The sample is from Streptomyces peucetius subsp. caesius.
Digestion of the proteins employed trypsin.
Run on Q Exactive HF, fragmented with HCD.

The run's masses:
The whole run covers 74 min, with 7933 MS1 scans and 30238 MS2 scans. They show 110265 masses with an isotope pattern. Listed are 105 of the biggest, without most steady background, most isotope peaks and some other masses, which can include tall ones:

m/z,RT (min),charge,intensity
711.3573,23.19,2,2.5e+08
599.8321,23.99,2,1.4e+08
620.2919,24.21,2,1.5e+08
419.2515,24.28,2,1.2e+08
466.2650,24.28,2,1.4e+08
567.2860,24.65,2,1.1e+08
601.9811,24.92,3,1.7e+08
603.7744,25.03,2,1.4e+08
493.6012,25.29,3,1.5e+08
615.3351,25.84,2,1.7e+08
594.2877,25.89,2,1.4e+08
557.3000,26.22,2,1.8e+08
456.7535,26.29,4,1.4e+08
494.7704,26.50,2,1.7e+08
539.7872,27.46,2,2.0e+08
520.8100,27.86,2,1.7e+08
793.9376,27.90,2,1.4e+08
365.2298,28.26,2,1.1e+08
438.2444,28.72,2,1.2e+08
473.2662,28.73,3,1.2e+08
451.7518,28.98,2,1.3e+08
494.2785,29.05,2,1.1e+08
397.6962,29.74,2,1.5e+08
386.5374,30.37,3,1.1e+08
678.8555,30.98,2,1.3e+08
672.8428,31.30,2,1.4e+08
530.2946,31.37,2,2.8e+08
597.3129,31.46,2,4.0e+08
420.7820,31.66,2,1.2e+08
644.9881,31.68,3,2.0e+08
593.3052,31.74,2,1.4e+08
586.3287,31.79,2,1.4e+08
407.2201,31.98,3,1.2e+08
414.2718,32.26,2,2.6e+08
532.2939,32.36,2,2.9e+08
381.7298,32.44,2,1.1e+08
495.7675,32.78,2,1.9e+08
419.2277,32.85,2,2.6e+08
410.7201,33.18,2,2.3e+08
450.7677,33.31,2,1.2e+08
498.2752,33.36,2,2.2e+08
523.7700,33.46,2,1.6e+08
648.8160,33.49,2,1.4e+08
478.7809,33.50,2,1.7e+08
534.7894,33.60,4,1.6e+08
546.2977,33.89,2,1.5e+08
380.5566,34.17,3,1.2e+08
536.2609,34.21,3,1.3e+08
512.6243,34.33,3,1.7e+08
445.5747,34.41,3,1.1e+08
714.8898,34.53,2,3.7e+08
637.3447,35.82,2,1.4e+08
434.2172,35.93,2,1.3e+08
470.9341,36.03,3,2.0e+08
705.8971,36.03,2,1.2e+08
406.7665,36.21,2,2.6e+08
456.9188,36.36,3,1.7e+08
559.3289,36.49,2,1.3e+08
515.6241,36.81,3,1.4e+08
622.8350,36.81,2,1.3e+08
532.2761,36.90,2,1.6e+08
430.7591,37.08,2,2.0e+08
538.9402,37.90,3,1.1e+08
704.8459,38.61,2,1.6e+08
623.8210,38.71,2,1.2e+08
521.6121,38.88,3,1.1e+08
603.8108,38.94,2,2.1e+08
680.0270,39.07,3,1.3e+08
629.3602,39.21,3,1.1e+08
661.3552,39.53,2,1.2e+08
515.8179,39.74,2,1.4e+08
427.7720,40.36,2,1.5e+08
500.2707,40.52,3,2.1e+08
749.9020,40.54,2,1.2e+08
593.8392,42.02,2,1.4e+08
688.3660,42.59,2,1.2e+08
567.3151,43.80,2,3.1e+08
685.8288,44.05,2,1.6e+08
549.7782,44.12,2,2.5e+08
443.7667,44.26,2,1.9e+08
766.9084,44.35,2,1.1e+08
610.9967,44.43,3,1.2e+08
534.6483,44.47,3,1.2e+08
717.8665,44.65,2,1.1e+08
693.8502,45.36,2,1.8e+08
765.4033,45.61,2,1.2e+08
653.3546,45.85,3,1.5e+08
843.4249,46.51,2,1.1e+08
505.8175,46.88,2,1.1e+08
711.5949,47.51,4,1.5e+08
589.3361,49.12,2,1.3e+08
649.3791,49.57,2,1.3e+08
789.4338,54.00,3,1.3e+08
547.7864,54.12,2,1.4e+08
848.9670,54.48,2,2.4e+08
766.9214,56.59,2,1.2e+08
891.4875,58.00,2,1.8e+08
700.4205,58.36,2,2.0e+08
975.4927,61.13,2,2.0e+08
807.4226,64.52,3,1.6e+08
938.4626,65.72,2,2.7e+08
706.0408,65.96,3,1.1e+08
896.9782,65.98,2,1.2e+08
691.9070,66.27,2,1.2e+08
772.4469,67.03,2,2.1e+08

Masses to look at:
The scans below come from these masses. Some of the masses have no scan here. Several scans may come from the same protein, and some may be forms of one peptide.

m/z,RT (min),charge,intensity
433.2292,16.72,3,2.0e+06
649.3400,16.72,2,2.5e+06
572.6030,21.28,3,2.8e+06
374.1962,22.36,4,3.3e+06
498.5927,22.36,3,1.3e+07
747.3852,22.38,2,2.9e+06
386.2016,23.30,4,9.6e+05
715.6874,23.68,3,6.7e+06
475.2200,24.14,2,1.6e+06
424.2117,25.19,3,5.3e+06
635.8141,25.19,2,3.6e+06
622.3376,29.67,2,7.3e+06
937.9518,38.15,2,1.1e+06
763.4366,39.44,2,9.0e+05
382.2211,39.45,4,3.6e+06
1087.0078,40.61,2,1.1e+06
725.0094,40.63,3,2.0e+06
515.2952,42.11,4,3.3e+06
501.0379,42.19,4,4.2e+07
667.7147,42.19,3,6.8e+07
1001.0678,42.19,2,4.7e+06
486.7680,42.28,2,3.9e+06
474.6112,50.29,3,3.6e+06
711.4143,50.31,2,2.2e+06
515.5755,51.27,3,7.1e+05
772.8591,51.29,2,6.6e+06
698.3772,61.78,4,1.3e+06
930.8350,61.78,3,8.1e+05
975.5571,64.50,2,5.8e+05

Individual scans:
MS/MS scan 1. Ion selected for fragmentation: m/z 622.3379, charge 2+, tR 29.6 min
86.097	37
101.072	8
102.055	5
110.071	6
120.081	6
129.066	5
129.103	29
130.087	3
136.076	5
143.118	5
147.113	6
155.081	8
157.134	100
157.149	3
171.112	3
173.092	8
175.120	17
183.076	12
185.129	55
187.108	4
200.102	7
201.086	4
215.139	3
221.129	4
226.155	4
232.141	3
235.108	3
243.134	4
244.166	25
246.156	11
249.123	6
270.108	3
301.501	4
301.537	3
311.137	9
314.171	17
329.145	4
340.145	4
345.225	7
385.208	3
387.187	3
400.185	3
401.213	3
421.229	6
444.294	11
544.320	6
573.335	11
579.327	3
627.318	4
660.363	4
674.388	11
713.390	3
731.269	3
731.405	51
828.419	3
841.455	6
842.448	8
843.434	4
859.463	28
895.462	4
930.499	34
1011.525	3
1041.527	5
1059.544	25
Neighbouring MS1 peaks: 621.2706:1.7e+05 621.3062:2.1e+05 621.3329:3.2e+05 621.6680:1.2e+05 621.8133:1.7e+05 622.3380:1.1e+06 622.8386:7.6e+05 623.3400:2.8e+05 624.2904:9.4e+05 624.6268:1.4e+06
Putative IDs:
  AIEAQGTEVVRA | very strong, 99%
Protein: Lactose phosphotransferase system repressor (OGH68_01955, A0ABY6I247)
Interpreted peaks:
y2 246.156
y3 345.225
y4 444.294
y5 573.335
y6 674.388
y7 731.405
y8 859.463
y9 930.499
y10 1059.544
b2 185.129
b3 314.171
b4 385.208
y7-H2O 713.390
y8-H2O 841.455
y8-H2O²⁺ 421.229
y10-H2O 1041.527
a2 157.134
internal EA-CO 173.092
internal EA-H2O 183.076
internal AQ 200.102
internal EA 201.086
internal IE-CO 215.139
internal IE 243.134
internal EAQ-H2O 311.137
internal EAQ 329.145
internal GTEV 387.187
imm L/I 86.097
imm Q 101.072
imm E 102.055

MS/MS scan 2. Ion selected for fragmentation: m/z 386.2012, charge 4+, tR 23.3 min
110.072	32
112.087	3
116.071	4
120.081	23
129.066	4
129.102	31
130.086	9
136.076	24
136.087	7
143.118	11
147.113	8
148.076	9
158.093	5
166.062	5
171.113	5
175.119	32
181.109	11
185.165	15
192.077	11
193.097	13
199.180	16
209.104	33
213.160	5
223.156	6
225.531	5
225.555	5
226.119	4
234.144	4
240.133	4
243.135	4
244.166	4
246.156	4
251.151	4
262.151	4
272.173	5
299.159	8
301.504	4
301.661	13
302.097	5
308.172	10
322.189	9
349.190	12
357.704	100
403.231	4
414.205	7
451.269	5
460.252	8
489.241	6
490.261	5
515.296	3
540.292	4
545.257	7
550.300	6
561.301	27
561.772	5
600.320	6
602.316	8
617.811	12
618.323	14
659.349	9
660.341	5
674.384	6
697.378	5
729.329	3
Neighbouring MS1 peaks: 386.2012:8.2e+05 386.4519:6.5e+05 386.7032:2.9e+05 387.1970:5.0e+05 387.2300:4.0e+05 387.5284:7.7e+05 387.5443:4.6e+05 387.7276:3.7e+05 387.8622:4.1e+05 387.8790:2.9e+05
Putative IDs:
  VAHIEYDPNRTAR | very strong, 99%
Protein: Large ribosomal subunit protein uL2 (rplB, A0ABY6IB14)
Interpreted peaks:
y1 175.119
y2 246.156
y6²⁺ 357.704
y10²⁺ 617.811
b2 171.113
b3 308.172
b5 550.300
y1-NH3 158.093
y5-NH3 600.320
y6-NH3 697.378
y6-NH3²⁺ 349.190
a2 143.118
internal AHI 322.189
internal PNRTA 540.292
imm H 110.072
imm R-NH3 112.087
imm Y 136.076

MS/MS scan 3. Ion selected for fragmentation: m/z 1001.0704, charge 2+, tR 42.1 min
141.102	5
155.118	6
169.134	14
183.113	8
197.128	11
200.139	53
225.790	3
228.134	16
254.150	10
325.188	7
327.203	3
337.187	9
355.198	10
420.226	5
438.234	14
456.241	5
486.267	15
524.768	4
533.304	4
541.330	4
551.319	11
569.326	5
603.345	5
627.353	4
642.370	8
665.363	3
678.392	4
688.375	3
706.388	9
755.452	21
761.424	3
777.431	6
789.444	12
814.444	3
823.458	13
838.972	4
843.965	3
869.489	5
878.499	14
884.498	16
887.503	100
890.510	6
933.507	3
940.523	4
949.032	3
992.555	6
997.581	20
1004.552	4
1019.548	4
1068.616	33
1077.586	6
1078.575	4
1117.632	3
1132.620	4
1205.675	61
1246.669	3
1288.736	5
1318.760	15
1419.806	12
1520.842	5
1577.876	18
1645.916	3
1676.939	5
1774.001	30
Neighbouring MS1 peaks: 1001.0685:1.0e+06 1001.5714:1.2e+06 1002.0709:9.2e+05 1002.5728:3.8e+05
Putative IDs:
  NIPVGTTIHAIELRPGGGAK | very strong, 99%
Protein: Large ribosomal subunit protein uL2 (rplB, A0ABY6IB14)
Interpreted peaks:
y6 486.267
y7 642.370
y8 755.452
y9 884.498
y10 997.581
y11 1068.616
y12 1205.675
y12²⁺ 603.345
y13 1318.760
y14 1419.806
y15 1520.842
y16 1577.876
y16²⁺ 789.444
y17 1676.939
y17²⁺ 838.972
y18 1774.001
y18²⁺ 887.503
b2 228.134
b3 325.188
b9 933.507
b10 1004.552
b11 1117.632
b12 1246.669
y18-H2O²⁺ 878.499
b7-H2O 665.363
a2 200.139
precursor-NH3²⁺ 992.555
internal PV-CO 169.134
internal PV 197.128
internal PVG 254.150
internal PVGT 355.198
internal PVGTTI 569.326

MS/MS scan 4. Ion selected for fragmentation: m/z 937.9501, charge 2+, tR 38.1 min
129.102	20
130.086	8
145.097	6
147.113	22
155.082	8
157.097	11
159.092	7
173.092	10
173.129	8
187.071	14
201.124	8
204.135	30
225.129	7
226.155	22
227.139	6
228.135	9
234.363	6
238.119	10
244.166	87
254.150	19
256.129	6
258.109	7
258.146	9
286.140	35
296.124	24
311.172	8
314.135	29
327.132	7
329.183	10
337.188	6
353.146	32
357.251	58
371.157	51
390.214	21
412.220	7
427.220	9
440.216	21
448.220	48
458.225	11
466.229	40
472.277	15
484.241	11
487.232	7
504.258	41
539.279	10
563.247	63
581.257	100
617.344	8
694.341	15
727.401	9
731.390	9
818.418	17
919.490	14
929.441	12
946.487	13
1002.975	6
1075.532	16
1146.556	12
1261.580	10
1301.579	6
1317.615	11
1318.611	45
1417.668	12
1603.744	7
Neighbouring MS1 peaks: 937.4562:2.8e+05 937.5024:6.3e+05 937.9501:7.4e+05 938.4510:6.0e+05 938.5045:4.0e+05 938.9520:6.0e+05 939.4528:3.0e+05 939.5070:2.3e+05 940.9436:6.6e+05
Putative IDs:
  ATVGEVGN[Deamidated]AEQSNINWGK | very strong, 99%
Protein: Large ribosomal subunit protein uL2 (rplB, A0ABY6IB14)
Interpreted peaks:
y1 147.113
y2 204.135
y3 390.214
y4 504.258
y5 617.344
y6 731.390
y7 818.418
y8 946.487
y9 1075.532
y10 1146.556
y11 1261.580
y12 1318.611
y13 1417.668
y15 1603.744
b2 173.092
b4 329.183
b5 458.225
y1-H2O 129.102
y1-NH3 130.086
y4-NH3 487.232
y12-NH3 1301.579
b2-H2O 155.082
b3-H2O 254.150
b4-H2O 311.172
b5-H2O 440.216
b6-H2O 539.279
a2 145.097
a3 244.166
precursor-NH3²⁺ 929.441
internal VG 157.097
internal TV-CO 173.129
internal GE 187.071
internal TV 201.124
internal NI 228.135
internal EQ 258.109
internal TVG 258.146
internal VGE 286.140
imm W 159.092

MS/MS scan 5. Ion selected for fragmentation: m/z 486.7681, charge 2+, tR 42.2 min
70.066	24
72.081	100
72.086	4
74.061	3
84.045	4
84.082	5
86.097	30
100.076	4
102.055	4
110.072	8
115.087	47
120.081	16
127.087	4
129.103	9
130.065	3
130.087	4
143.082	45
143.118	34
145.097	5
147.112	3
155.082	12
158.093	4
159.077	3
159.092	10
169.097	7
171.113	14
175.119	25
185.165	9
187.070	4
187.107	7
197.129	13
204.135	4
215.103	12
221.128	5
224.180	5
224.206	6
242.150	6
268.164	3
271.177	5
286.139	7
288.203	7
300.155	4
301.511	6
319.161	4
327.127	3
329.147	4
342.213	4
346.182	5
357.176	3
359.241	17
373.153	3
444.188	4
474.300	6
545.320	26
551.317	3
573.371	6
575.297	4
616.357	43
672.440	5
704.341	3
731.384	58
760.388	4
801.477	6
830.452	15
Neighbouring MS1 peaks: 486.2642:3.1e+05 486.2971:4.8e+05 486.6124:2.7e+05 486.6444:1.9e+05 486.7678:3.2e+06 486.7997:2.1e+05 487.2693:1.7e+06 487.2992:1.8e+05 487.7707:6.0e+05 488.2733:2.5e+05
Putative IDs:
  AAVDAWALR | very strong, 99%
Protein: Lactose phosphotransferase system repressor (OGH68_01955, A0ABY6I247)
Interpreted peaks:
y1 175.119
y2 288.203
y3 359.241
y4 545.320
y5 616.357
y6 731.384
y7 830.452
b2 143.082
b3 242.150
b4 357.176
y1-NH3 158.093
y2-NH3 271.177
y3-NH3 342.213
a2 115.087
internal AV-CO 143.118
internal DA-CO 159.077
internal AV 171.113
internal DA 187.070
internal VD-CO 187.107
internal VD 215.103
internal AVD 286.139
internal DAW 373.153
internal DAWA 444.188
imm V 72.081
imm L/I 86.097
imm W 159.092

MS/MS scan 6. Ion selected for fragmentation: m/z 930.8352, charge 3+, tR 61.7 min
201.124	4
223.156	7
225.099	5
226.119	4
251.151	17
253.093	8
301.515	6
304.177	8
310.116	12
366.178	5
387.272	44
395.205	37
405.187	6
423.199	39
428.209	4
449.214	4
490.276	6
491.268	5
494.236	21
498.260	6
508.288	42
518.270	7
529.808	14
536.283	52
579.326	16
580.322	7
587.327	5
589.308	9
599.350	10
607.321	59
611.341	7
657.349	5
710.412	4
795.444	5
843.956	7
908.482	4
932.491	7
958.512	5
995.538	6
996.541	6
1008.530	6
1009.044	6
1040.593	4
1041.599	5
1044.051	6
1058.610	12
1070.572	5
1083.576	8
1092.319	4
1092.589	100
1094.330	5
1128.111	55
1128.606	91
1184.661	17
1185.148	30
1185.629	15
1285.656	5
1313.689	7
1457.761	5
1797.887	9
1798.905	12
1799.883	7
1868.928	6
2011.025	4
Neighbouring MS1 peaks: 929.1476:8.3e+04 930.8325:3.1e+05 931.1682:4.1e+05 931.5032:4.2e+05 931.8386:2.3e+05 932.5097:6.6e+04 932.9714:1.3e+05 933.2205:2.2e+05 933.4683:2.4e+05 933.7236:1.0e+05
Putative IDs:
  LGDHLAPATVELVTAEDFVGRPDLVR | strong, 90%
Interpreted peaks:
y3 387.272
y5 599.350
y9 1058.610
y9²⁺ 529.808
y10²⁺ 587.327
y15²⁺ 843.956
y16²⁺ 908.482
y18²⁺ 1008.530
y19²⁺ 1044.051
y20²⁺ 1092.589
y21²⁺ 1128.111
y22²⁺ 1184.661
b4 423.199
b5 536.283
b6 607.321
y7-NH3 795.444
y9-H2O 1040.593
y11-NH3 1285.656
y20-H2O²⁺ 1083.576
b4-H2O 405.187
b5-H2O 518.270
b6-H2O 589.308
a4 395.205
a5 508.288
a6 579.326
internal TV 201.124
internal HL-CO 223.156
internal DH-CO 225.099
internal HL 251.151
internal DH 253.093
internal GDH 310.116
internal DHL 366.178
internal PATVEL 611.341
y9-H2O 13C 1041.599
y21²⁺ 13C 1128.606

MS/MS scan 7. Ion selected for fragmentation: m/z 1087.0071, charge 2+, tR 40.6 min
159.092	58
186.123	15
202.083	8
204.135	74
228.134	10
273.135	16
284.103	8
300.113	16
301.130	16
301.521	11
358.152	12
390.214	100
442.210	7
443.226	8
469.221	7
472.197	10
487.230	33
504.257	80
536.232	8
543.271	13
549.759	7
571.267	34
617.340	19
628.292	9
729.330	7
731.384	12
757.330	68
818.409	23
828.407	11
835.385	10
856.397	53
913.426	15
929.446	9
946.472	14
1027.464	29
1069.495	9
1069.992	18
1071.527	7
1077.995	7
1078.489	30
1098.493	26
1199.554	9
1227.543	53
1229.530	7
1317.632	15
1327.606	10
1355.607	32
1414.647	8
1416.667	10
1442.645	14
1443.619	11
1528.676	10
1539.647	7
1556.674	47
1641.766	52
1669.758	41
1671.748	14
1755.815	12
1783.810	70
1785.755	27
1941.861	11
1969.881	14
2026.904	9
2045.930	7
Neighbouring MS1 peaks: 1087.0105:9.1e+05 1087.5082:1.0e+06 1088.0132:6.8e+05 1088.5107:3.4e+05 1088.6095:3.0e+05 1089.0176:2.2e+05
Against scan 4, this peptide measures about 298.11 Da heavier. Recurring here: scan 4's y2, y3, y4, y5, y6, y7 and y8.
Putative IDs:
  C[Pyro-carbamidomethyl]RATVGEVGNAEQSNINWGK | moderate, 75%
Protein: Large ribosomal subunit protein uL2 (rplB, A0ABY6IB14), if the peptide is right
Interpreted peaks:
y2 204.135
y3 390.214
y4 504.257
y5 617.340
y6 731.384
y7 818.409
y8 946.472
y12 1317.632
b2 300.113
b4 472.197
b5 571.267
b6 628.292
b7 757.330
b8 856.397
b9 913.426
b10 1027.464
b11 1098.493
b11²⁺ 549.759
b12 1227.543
b13 1355.607
b14 1442.645
b15 1556.674
b16 1669.758
b16²⁺ 835.385
b17 1783.810
b18 1969.881
b19 2026.904
y2-H2O 186.123
y4-NH3 487.230
y8-NH3 929.446
b15-NH3 1539.647
a5 543.271
a7 729.330
a8 828.407
a12 1199.554
a13 1327.606
a14 1414.647
a15 1528.676
a16 1641.766
a17 1755.815
precursor-H2O²⁺ 1077.995
precursor-NH3²⁺ 1078.489
internal SN 202.083
internal NI 228.134
internal NW-CO 273.135
internal NW 301.130
internal NWG 358.152
internal QSNI 443.226
imm W 159.092

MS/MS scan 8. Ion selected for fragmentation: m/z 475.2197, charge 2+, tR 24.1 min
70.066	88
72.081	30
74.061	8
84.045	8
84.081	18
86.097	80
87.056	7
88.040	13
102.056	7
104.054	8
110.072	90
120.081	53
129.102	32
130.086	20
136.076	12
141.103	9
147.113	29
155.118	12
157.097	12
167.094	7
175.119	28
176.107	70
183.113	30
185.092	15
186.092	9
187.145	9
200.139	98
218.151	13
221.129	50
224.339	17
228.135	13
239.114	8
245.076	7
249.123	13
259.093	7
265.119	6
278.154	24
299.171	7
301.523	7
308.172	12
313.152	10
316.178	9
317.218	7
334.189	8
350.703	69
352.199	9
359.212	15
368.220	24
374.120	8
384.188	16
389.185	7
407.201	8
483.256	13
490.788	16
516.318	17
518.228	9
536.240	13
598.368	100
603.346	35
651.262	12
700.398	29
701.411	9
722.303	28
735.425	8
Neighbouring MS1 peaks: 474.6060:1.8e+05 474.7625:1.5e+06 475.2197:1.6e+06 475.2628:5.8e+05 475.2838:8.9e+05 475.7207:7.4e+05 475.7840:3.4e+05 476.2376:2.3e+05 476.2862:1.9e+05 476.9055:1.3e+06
Putative IDs:
  NLADEEMK | very strong, 99%
Interpreted peaks:
y1 147.113
y2 278.154
y3 407.201
y4 536.240
y5 651.262
y6 722.303
b2 228.135
b3 299.171
y1-H2O 129.102
y1-NH3 130.086
y3-H2O 389.185
y4-H2O 518.228
a1 87.056
a2 200.139
internal DEE 374.120
imm E-H2O 84.045
imm K-NH3 84.081
imm L/I 86.097
imm D 88.040
imm E 102.056
imm M 104.054
Probably co-isolated: FTPSGAAVAK (2+, m/z 474.76): y2 218.151, b2 249.123, y3 317.218, y6 516.318, y7 603.346, y8 700.398

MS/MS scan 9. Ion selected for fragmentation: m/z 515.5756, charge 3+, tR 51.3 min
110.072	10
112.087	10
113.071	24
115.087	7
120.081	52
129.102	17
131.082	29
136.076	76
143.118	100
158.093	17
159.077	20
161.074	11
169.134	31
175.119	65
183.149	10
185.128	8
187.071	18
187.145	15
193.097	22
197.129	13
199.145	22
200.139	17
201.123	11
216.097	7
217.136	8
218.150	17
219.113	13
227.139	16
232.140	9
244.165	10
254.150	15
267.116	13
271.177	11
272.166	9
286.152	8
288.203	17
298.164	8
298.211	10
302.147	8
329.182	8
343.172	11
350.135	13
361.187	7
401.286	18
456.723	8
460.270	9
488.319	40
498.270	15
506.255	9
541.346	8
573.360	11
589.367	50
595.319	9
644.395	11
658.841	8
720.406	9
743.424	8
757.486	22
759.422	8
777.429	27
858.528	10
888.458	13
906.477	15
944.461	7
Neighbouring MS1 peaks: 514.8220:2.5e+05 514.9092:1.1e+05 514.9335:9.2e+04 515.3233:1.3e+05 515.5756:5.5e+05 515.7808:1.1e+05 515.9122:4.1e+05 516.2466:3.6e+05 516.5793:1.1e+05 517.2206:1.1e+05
Putative IDs:
  SAGEYMEGMTSIIR | very strong, 99%
Interpreted peaks:
y1 175.119
y2 288.203
y3 401.286
y4 488.319
y5 589.367
y6 720.406
y7 777.429
y8 906.477
b2 159.077
b3 216.097
y1-NH3 158.093
y2-NH3 271.177
y7-H2O 759.422
y8-H2O 888.458
a2 131.082
internal GEY 350.135
imm R-NH3 112.087
imm Y 136.076

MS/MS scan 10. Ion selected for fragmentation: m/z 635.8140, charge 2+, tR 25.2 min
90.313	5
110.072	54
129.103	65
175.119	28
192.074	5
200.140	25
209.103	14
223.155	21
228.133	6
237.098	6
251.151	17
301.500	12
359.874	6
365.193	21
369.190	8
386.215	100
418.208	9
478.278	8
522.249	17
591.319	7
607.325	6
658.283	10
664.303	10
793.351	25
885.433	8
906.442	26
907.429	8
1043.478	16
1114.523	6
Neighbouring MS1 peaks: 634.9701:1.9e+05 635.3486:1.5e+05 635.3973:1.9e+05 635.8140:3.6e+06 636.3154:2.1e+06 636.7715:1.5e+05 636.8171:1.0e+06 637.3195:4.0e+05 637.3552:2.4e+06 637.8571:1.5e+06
Putative IDs:
  [Carbamidomethyl]-VAHIEYDPNR | strong, 85%
Protein: Large ribosomal subunit protein uL2 (rplB, A0ABY6IB14)
Interpreted peaks:
y1 175.119
y3 386.215
y5 664.303
y6 793.351
y7 906.442
y8 1043.478
y8²⁺ 522.249
y9 1114.523
b2 228.133
b3 365.193
b4 478.278
b5 607.325
y3-NH3 369.190
a1 129.103
a2 200.140
internal AH 209.103
internal HI-CO 223.155
internal HI 251.151
imm H 110.072

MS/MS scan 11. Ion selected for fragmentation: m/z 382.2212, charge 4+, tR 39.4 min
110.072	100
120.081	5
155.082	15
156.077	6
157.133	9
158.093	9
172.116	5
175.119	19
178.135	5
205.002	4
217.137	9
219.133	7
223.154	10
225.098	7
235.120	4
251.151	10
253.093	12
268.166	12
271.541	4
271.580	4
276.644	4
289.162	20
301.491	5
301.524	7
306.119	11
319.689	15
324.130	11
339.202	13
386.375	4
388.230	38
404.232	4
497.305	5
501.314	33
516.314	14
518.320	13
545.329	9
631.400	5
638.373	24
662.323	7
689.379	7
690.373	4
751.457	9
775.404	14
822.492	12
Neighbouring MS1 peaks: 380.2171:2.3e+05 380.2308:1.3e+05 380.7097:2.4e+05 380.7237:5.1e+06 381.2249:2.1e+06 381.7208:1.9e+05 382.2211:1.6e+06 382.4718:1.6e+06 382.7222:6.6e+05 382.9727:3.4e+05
Putative IDs:
  LADHPGIALHLVGGR | very strong, 99%
Protein: Lactose phosphotransferase system repressor (OGH68_01955, A0ABY6I247)
Interpreted peaks:
y1 175.119
y3 289.162
y4 388.230
y5 501.314
y6 638.373
y6²⁺ 319.689
y7 751.457
y8 822.492
y11²⁺ 545.329
b8 775.404
y1-NH3 158.093
a2 157.133
internal PG 155.082
internal LH-CO 223.154
internal DH-CO 225.098
internal HP 235.120
internal LH 251.151
internal DH 253.093
internal PGI 268.166
internal ADH 324.130
internal PGIA 339.202
imm H 110.072

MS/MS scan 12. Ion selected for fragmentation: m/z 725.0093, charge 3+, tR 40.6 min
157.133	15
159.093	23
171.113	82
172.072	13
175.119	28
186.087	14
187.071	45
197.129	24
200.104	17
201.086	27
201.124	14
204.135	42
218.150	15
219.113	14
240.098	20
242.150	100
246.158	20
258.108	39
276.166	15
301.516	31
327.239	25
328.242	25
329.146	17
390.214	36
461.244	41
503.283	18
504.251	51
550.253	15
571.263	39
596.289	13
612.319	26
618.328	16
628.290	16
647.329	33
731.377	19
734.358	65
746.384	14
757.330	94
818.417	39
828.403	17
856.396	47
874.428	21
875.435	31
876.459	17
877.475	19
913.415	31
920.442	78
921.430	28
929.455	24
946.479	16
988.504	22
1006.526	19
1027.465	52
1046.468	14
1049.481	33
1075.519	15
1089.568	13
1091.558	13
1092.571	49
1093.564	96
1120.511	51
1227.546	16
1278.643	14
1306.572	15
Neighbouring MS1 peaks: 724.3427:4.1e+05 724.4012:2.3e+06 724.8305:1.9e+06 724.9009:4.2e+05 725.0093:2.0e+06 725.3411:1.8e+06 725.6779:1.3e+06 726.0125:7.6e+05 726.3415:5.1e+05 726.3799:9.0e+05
Relative to scan 4, the neutral mass is about 298.12 Da heavier. Recurring here: scan 4's y2, y3, y4, y6, y7, y8 and y9.
Putative IDs:
  C[Pyro-carbamidomethyl]RATVGEVGNAEQSNINWGK | moderate, 70%
Protein: Large ribosomal subunit protein uL2 (rplB, A0ABY6IB14), if the peptide is right
Interpreted peaks:
y2 204.135
y3 390.214
y4 504.251
y6 731.377
y7 818.417
y8 946.479
y9 1075.519
b5 571.263
b6 628.290
b7 757.330
b8 856.396
b9 913.415
b10 1027.465
b12 1227.546
y8-NH3 929.455
a8 828.403
internal AEQ 329.146
imm W 159.093

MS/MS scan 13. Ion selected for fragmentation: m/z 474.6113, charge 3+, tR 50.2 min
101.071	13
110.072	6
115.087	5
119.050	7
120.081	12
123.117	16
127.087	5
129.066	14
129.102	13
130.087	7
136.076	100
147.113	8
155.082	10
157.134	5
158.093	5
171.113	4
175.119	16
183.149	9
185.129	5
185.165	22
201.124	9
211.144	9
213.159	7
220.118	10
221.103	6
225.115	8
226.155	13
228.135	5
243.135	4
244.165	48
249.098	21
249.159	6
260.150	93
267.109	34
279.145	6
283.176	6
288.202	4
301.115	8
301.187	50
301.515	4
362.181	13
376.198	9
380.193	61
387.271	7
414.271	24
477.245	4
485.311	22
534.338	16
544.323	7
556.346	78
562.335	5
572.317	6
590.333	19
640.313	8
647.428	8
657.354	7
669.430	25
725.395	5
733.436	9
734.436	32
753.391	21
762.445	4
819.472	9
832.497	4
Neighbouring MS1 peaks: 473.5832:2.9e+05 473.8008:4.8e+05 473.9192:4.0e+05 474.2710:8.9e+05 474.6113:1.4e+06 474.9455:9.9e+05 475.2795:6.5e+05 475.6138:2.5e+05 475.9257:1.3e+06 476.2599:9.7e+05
Putative IDs:
  EHIPLYIAAIGPK | very strong, 99%
Interpreted peaks:
y1 147.113
y2 244.165
y3 301.187
y4 414.271
y5 485.311
y6 556.346
y7 669.430
y8 832.497
b2 267.109
b3 380.193
b4 477.245
b5 590.333
b6 753.391
y1-H2O 129.102
y1-NH3 130.087
y2-H2O 226.155
y3-H2O 283.176
b2-H2O 249.098
b3-H2O 362.181
b5-H2O 572.317
a5 562.335
a6 725.395
internal GP-CO 127.087
internal GP 155.082
internal IA-CO 157.134
internal IG 171.113
internal IP-CO 183.149
internal IA 185.129
internal IP 211.144
imm H 110.072
imm Y 136.076

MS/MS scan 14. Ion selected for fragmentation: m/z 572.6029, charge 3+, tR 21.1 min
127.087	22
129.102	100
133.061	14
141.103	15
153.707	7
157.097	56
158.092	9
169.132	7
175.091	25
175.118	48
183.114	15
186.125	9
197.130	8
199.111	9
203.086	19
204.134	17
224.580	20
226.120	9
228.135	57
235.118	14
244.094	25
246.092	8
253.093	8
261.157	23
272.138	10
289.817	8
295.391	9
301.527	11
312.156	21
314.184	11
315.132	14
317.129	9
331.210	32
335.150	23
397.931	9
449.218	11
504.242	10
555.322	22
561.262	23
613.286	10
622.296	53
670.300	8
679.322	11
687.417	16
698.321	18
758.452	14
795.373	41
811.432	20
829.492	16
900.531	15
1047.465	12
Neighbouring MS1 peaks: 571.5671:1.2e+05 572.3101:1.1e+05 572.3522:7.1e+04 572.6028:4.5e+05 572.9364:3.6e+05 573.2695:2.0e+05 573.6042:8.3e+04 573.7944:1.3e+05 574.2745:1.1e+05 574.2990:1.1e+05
Putative IDs:
  GVAMNPVDHPHGGGE[Carbamidomethyl]GK | weak, 40%
  GVAMNPVDHPHGGGEGK[Carbamidomethyl] | very weak, 25%
  GVAMNPVDHPH[Carbamidomethyl]GGGEGK | very weak, 5%
Protein: Large ribosomal subunit protein uL2 (rplB, A0ABY6IB14), if the peptide is right
Interpreted peaks (first sequence):
y2 204.134
y5 504.242
y6 561.262
y7 698.321
y8 795.373
y10 1047.465
y12²⁺ 622.296
y13²⁺ 679.322
b2 157.097
b3 228.135
y2-H2O 186.125
y12-H2O²⁺ 613.286
a2 129.102
internal PV-CO 169.132
internal AM-CO 175.091
internal PV 197.130
internal AM 203.086
internal HP 235.118
internal GE[Carbamidomethyl] 244.094
internal MN 246.092
internal DH 253.093
internal PVD 312.156
internal AMN 317.129
internal PVDH 449.218

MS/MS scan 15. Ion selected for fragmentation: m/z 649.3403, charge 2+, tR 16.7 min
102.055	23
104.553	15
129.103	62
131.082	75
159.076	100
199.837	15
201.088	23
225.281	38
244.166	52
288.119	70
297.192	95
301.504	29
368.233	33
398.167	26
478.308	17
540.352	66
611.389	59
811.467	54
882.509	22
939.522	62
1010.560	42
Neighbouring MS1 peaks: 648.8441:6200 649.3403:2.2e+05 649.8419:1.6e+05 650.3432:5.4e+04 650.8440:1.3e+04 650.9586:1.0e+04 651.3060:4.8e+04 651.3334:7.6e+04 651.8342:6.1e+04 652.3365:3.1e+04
Putative IDs:
  SAEAGAAEAPAKPK | very strong, 99%
Interpreted peaks:
y2 244.166
y5 540.352
y6 611.389
y8 811.467
y9 882.509
y10 939.522
y11 1010.560
b2 159.076
b3 288.119
y1-H2O 129.103
b5-H2O 398.167
a2 131.082
internal AE 201.088
internal PAK 297.192
internal APAK 368.233
imm E 102.055

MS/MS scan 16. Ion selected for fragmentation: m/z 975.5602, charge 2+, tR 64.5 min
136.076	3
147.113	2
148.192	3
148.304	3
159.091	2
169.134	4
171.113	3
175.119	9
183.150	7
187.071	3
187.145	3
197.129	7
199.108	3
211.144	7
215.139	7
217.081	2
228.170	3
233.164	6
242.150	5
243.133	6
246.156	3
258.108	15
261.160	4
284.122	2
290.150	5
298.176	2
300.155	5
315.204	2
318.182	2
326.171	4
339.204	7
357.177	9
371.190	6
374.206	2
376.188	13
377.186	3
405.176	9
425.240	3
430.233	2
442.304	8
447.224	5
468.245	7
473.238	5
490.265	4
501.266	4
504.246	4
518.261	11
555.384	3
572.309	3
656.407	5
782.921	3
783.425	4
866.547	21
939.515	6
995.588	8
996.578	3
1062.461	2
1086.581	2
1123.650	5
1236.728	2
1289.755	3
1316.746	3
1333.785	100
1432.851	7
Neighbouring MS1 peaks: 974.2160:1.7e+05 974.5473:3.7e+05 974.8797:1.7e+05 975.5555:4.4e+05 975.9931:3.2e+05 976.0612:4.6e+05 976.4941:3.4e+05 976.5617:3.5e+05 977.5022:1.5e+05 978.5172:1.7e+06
Putative IDs:
  FLDAAVPLQEPLPVTLAR | very strong, 99%
Interpreted peaks:
y1 175.119
y2 246.156
y6 656.407
y8 866.547
y9 995.588
y10 1123.650
y11 1236.728
y12 1333.785
y13 1432.851
b2 261.160
b3 376.188
b4 447.224
b5 518.261
y12-NH3 1316.746
a2 233.164
a5 490.265
internal VP-CO 169.134
internal AV 171.113
internal PL-CO 183.150
internal DA 187.071
internal TL-CO 187.145
internal VP 197.129
internal PL 211.144
internal TL 215.139
internal LQ 242.150
internal QE 258.108
internal PVT 298.176
internal LDA 300.155
internal PLQ 339.204
internal DAAV 357.177
internal LQE 371.190
internal PLQE 468.245

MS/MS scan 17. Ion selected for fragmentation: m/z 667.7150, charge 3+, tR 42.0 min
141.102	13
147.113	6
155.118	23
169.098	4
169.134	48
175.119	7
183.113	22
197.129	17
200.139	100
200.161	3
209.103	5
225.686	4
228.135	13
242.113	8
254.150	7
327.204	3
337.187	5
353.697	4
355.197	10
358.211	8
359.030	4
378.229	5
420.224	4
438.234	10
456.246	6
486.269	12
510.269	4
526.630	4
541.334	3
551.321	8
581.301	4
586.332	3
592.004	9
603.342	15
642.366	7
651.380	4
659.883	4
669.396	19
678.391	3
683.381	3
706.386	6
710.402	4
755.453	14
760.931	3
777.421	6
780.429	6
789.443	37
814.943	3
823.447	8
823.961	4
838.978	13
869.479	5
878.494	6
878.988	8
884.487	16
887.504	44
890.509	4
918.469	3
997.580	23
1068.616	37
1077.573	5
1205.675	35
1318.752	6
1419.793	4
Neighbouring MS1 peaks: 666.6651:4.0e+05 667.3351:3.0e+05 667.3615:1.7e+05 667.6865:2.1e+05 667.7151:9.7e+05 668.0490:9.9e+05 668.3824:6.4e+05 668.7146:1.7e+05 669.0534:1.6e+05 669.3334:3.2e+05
Same neutral mass as scan 3, at another charge and at about the same time. The peaks in common include that scan's y11, y12, y12²⁺, y13, y14, y16²⁺, y17²⁺ and y18²⁺.
Putative IDs:
  NIPVGTTIHAIELRPGGGAK | very strong, 99%
Protein: Large ribosomal subunit protein uL2 (rplB, A0ABY6IB14)
Interpreted peaks:
y1 147.113
y6 486.269
y7 642.366
y8 755.453
y8²⁺ 378.229
y9 884.487
y10 997.580
y11 1068.616
y12 1205.675
y12²⁺ 603.342
y13 1318.752
y13²⁺ 659.883
y14 1419.793
y14²⁺ 710.402
y15²⁺ 760.931
y16²⁺ 789.443
y17²⁺ 838.978
y18²⁺ 887.504
y18³⁺ 592.004
b2 228.135
b7 683.381
y16-H2O²⁺ 780.429
y18-H2O²⁺ 878.494
y18-NH3²⁺ 878.988
a2 200.139
internal PV-CO 169.134
internal PV 197.129
internal HA 209.103
internal PVG 254.150
internal PVGT 355.197
internal PVGTT 456.246

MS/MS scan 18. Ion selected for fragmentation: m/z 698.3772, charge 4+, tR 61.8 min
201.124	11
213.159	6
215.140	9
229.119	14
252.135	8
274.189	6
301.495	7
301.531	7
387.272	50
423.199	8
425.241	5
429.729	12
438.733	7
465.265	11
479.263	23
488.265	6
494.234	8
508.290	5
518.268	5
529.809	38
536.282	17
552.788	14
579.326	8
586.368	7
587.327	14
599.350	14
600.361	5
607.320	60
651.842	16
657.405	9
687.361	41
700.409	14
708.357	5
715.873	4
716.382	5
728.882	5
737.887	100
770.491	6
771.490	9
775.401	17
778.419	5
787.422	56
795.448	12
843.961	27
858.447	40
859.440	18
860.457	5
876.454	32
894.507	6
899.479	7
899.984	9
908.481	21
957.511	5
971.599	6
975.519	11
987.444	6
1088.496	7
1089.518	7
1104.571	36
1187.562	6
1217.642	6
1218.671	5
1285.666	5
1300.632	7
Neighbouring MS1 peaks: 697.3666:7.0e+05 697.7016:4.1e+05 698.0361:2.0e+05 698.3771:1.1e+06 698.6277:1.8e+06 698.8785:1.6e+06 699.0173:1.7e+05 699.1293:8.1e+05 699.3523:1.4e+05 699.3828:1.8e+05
Same neutral mass as scan 6, at another charge and at about the same time. Shared peaks include scan 6's b5, b6, y3, y5, y9²⁺, y10²⁺, y15²⁺ and y16²⁺.
Putative IDs:
  LGDHLAPATVELVTAEDFVGRPDLVR | very strong, 99%
Interpreted peaks:
y2 274.189
y3 387.272
y5 599.350
y9²⁺ 529.809
y10²⁺ 587.327
y11²⁺ 651.842
y12²⁺ 687.361
y13²⁺ 737.887
y14²⁺ 787.422
y15²⁺ 843.961
y16²⁺ 908.481
b4 423.199
b5 536.282
b6 607.320
b8 775.401
b9 876.454
b9²⁺ 438.733
b10 975.519
b10²⁺ 488.265
b11 1104.571
b11²⁺ 552.788
b12 1217.642
y7-NH3 795.448
y8-NH3 894.507
y11-NH3 1285.666
y13-H2O²⁺ 728.882
y14-H2O²⁺ 778.419
y16-H2O²⁺ 899.479
b5-H2O 518.268
b9-H2O 858.447
b9-H2O²⁺ 429.729
b10-H2O 957.511
b10-H2O²⁺ 479.263
a5 508.290
a6 579.326
internal TV 201.124
internal LV 213.159
internal VE 229.119
internal PDLV 425.241
y16-H2O²⁺ 13C 899.984

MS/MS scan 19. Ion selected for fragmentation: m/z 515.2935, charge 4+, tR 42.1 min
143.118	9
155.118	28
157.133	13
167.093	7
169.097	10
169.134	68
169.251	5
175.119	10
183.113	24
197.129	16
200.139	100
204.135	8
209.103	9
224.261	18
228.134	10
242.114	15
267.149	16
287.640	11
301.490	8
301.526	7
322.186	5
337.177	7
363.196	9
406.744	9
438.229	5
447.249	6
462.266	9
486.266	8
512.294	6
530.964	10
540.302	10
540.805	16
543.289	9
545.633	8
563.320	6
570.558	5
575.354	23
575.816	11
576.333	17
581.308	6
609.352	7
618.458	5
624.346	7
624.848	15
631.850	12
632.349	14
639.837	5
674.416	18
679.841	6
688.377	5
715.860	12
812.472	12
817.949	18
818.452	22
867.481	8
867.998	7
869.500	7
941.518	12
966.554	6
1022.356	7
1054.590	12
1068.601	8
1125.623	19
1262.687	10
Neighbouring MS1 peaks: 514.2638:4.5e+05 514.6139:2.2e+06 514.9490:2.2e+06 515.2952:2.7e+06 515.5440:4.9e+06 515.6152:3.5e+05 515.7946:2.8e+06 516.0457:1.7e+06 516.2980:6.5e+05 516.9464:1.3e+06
Putative IDs: no reliable match

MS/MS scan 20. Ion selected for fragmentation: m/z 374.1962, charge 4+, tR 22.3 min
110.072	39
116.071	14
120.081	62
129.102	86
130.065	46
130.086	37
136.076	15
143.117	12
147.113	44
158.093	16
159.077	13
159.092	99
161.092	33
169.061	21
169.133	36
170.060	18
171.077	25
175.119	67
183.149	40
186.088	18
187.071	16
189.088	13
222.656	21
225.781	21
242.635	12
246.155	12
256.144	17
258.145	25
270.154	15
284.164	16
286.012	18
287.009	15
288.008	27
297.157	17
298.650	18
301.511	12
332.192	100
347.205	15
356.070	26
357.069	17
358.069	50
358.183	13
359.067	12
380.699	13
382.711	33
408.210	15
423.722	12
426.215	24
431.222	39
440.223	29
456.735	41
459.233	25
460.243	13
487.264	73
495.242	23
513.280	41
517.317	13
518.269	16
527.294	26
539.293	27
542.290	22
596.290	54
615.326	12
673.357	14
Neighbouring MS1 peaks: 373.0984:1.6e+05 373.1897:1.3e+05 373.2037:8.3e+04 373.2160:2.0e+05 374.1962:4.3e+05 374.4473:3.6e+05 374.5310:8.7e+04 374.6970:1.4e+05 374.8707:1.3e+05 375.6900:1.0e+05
Putative IDs:
  TSGGRHPVSPWGQK | very strong, 99%
Protein: Large ribosomal subunit protein uL2 (rplB, A0ABY6IB14)
Interpreted peaks:
y1 147.113
y3 332.192
y4 518.269
y5 615.326
b2 189.088
b5 459.233
b6 596.290
b6²⁺ 298.650
b9²⁺ 440.223
y1-H2O 129.102
y1-NH3 130.086
y2-NH3 258.145
b2-H2O 171.077
b9-H2O²⁺ 431.222
a2 161.092
internal SGGR 358.183
internal GGRH 408.210
imm H 110.072
imm W 159.092

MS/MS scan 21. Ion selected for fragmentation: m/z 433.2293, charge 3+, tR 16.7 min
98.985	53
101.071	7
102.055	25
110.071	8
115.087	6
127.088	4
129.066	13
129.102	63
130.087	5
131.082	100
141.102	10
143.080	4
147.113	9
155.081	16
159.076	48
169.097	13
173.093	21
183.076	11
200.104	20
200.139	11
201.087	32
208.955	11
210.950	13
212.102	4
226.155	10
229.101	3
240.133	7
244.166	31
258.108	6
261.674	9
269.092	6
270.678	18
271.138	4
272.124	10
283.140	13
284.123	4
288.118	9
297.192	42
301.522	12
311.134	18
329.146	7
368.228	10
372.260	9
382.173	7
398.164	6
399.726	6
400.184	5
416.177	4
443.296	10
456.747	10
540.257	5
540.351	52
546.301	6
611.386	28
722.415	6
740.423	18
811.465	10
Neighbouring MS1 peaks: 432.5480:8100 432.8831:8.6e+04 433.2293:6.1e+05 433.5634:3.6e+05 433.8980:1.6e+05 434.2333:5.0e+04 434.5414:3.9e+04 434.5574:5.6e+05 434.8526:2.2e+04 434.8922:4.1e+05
Same neutral mass as scan 15, in a different charge state and at about the same time. Shared peaks include that scan's b2, b3, y2, y5, y6 and y8.
Putative IDs:
  SAEAGAAEAPAKPK | very strong, 99%
Interpreted peaks:
y1 147.113
y2 244.166
y3 372.260
y4 443.296
y5 540.351
y5²⁺ 270.678
y6 611.386
y7 740.423
y8 811.465
b2 159.076
b3 288.118
b5 416.177
y1-H2O 129.102
y1-NH3 130.087
y2-H2O 226.155
y7-H2O 722.415
b5-H2O 398.164
a2 131.082
internal AG-CO 101.071
internal AA-CO 115.087
internal AG 129.066
internal AP-CO 141.102
internal AA 143.080
internal AP 169.097
internal AE-CO 173.093
internal AE-H2O 183.076
internal AGA 200.104
internal AK 200.139
internal AE 201.087
internal APA 240.133
internal EAG 258.108
internal AGAA 271.138
internal AEA 272.124
internal PAK 297.192
internal AEAG 329.146
internal APAK 368.228
imm E 102.055

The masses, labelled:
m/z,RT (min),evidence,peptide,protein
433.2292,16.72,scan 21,SAEAGAAEAPAKPK,-
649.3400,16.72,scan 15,SAEAGAAEAPAKPK,-
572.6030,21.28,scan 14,GVAMNPVDHPHGGGE[Carbamidomethyl]GK (only a guess),"rplB, if the peptide is right"
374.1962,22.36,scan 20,TSGGRHPVSPWGQK,rplB
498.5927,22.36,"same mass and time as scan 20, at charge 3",TSGGRHPVSPWGQK,rplB
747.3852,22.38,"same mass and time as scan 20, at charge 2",TSGGRHPVSPWGQK,rplB
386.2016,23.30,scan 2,VAHIEYDPNRTAR,rplB
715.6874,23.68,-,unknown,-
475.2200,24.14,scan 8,NLADEEMK,-
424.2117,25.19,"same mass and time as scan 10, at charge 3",[Carbamidomethyl]-VAHIEYDPNR,rplB
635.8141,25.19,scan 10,[Carbamidomethyl]-VAHIEYDPNR,rplB
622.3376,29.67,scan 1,AIEAQGTEVVRA,Lactose phosphotransferase system repressor (A0ABY6I247)
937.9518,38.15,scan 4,ATVGEVGN[Deamidated]AEQSNINWGK,rplB
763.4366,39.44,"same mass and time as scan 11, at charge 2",LADHPGIALHLVGGR,Lactose phosphotransferase system repressor (A0ABY6I247)
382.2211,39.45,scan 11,LADHPGIALHLVGGR,Lactose phosphotransferase system repressor (A0ABY6I247)
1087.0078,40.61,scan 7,C[Pyro-carbamidomethyl]RATVGEVGNAEQSNINWGK (uncertain),"rplB, if the peptide is right"
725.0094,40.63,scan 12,C[Pyro-carbamidomethyl]RATVGEVGNAEQSNINWGK (uncertain),"rplB, if the peptide is right"
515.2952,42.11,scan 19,unknown,-
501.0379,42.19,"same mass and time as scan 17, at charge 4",NIPVGTTIHAIELRPGGGAK,rplB
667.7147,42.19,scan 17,NIPVGTTIHAIELRPGGGAK,rplB
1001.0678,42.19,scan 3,NIPVGTTIHAIELRPGGGAK,rplB
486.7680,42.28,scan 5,AAVDAWALR,Lactose phosphotransferase system repressor (A0ABY6I247)
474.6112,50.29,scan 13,EHIPLYIAAIGPK,-
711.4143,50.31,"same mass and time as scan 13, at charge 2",EHIPLYIAAIGPK,-
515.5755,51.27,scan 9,SAGEYMEGMTSIIR,-
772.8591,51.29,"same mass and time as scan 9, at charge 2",SAGEYMEGMTSIIR,-
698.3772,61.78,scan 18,LGDHLAPATVELVTAEDFVGRPDLVR,-
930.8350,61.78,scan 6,LGDHLAPATVELVTAEDFVGRPDLVR,-
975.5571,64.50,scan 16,FLDAAVPLQEPLPVTLAR,-

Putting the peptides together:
- Scans 1, 5 and 11: 3 peptides of Lactose phosphotransferase system repressor (OGH68_01955, A0ABY6I247). These scans cover residues 130-144, 151-159 and 242-253 of its 253 residues.
- Scans 2, 3, 4, 10, 17 and 20: 5 peptides of Large ribosomal subunit protein uL2 (rplB, A0ABY6IB14). These scans cover residues 79-91, 135-154, 191-208 and 240-253 of its 278 residues. Scans 7, 12 and 14 may belong here too.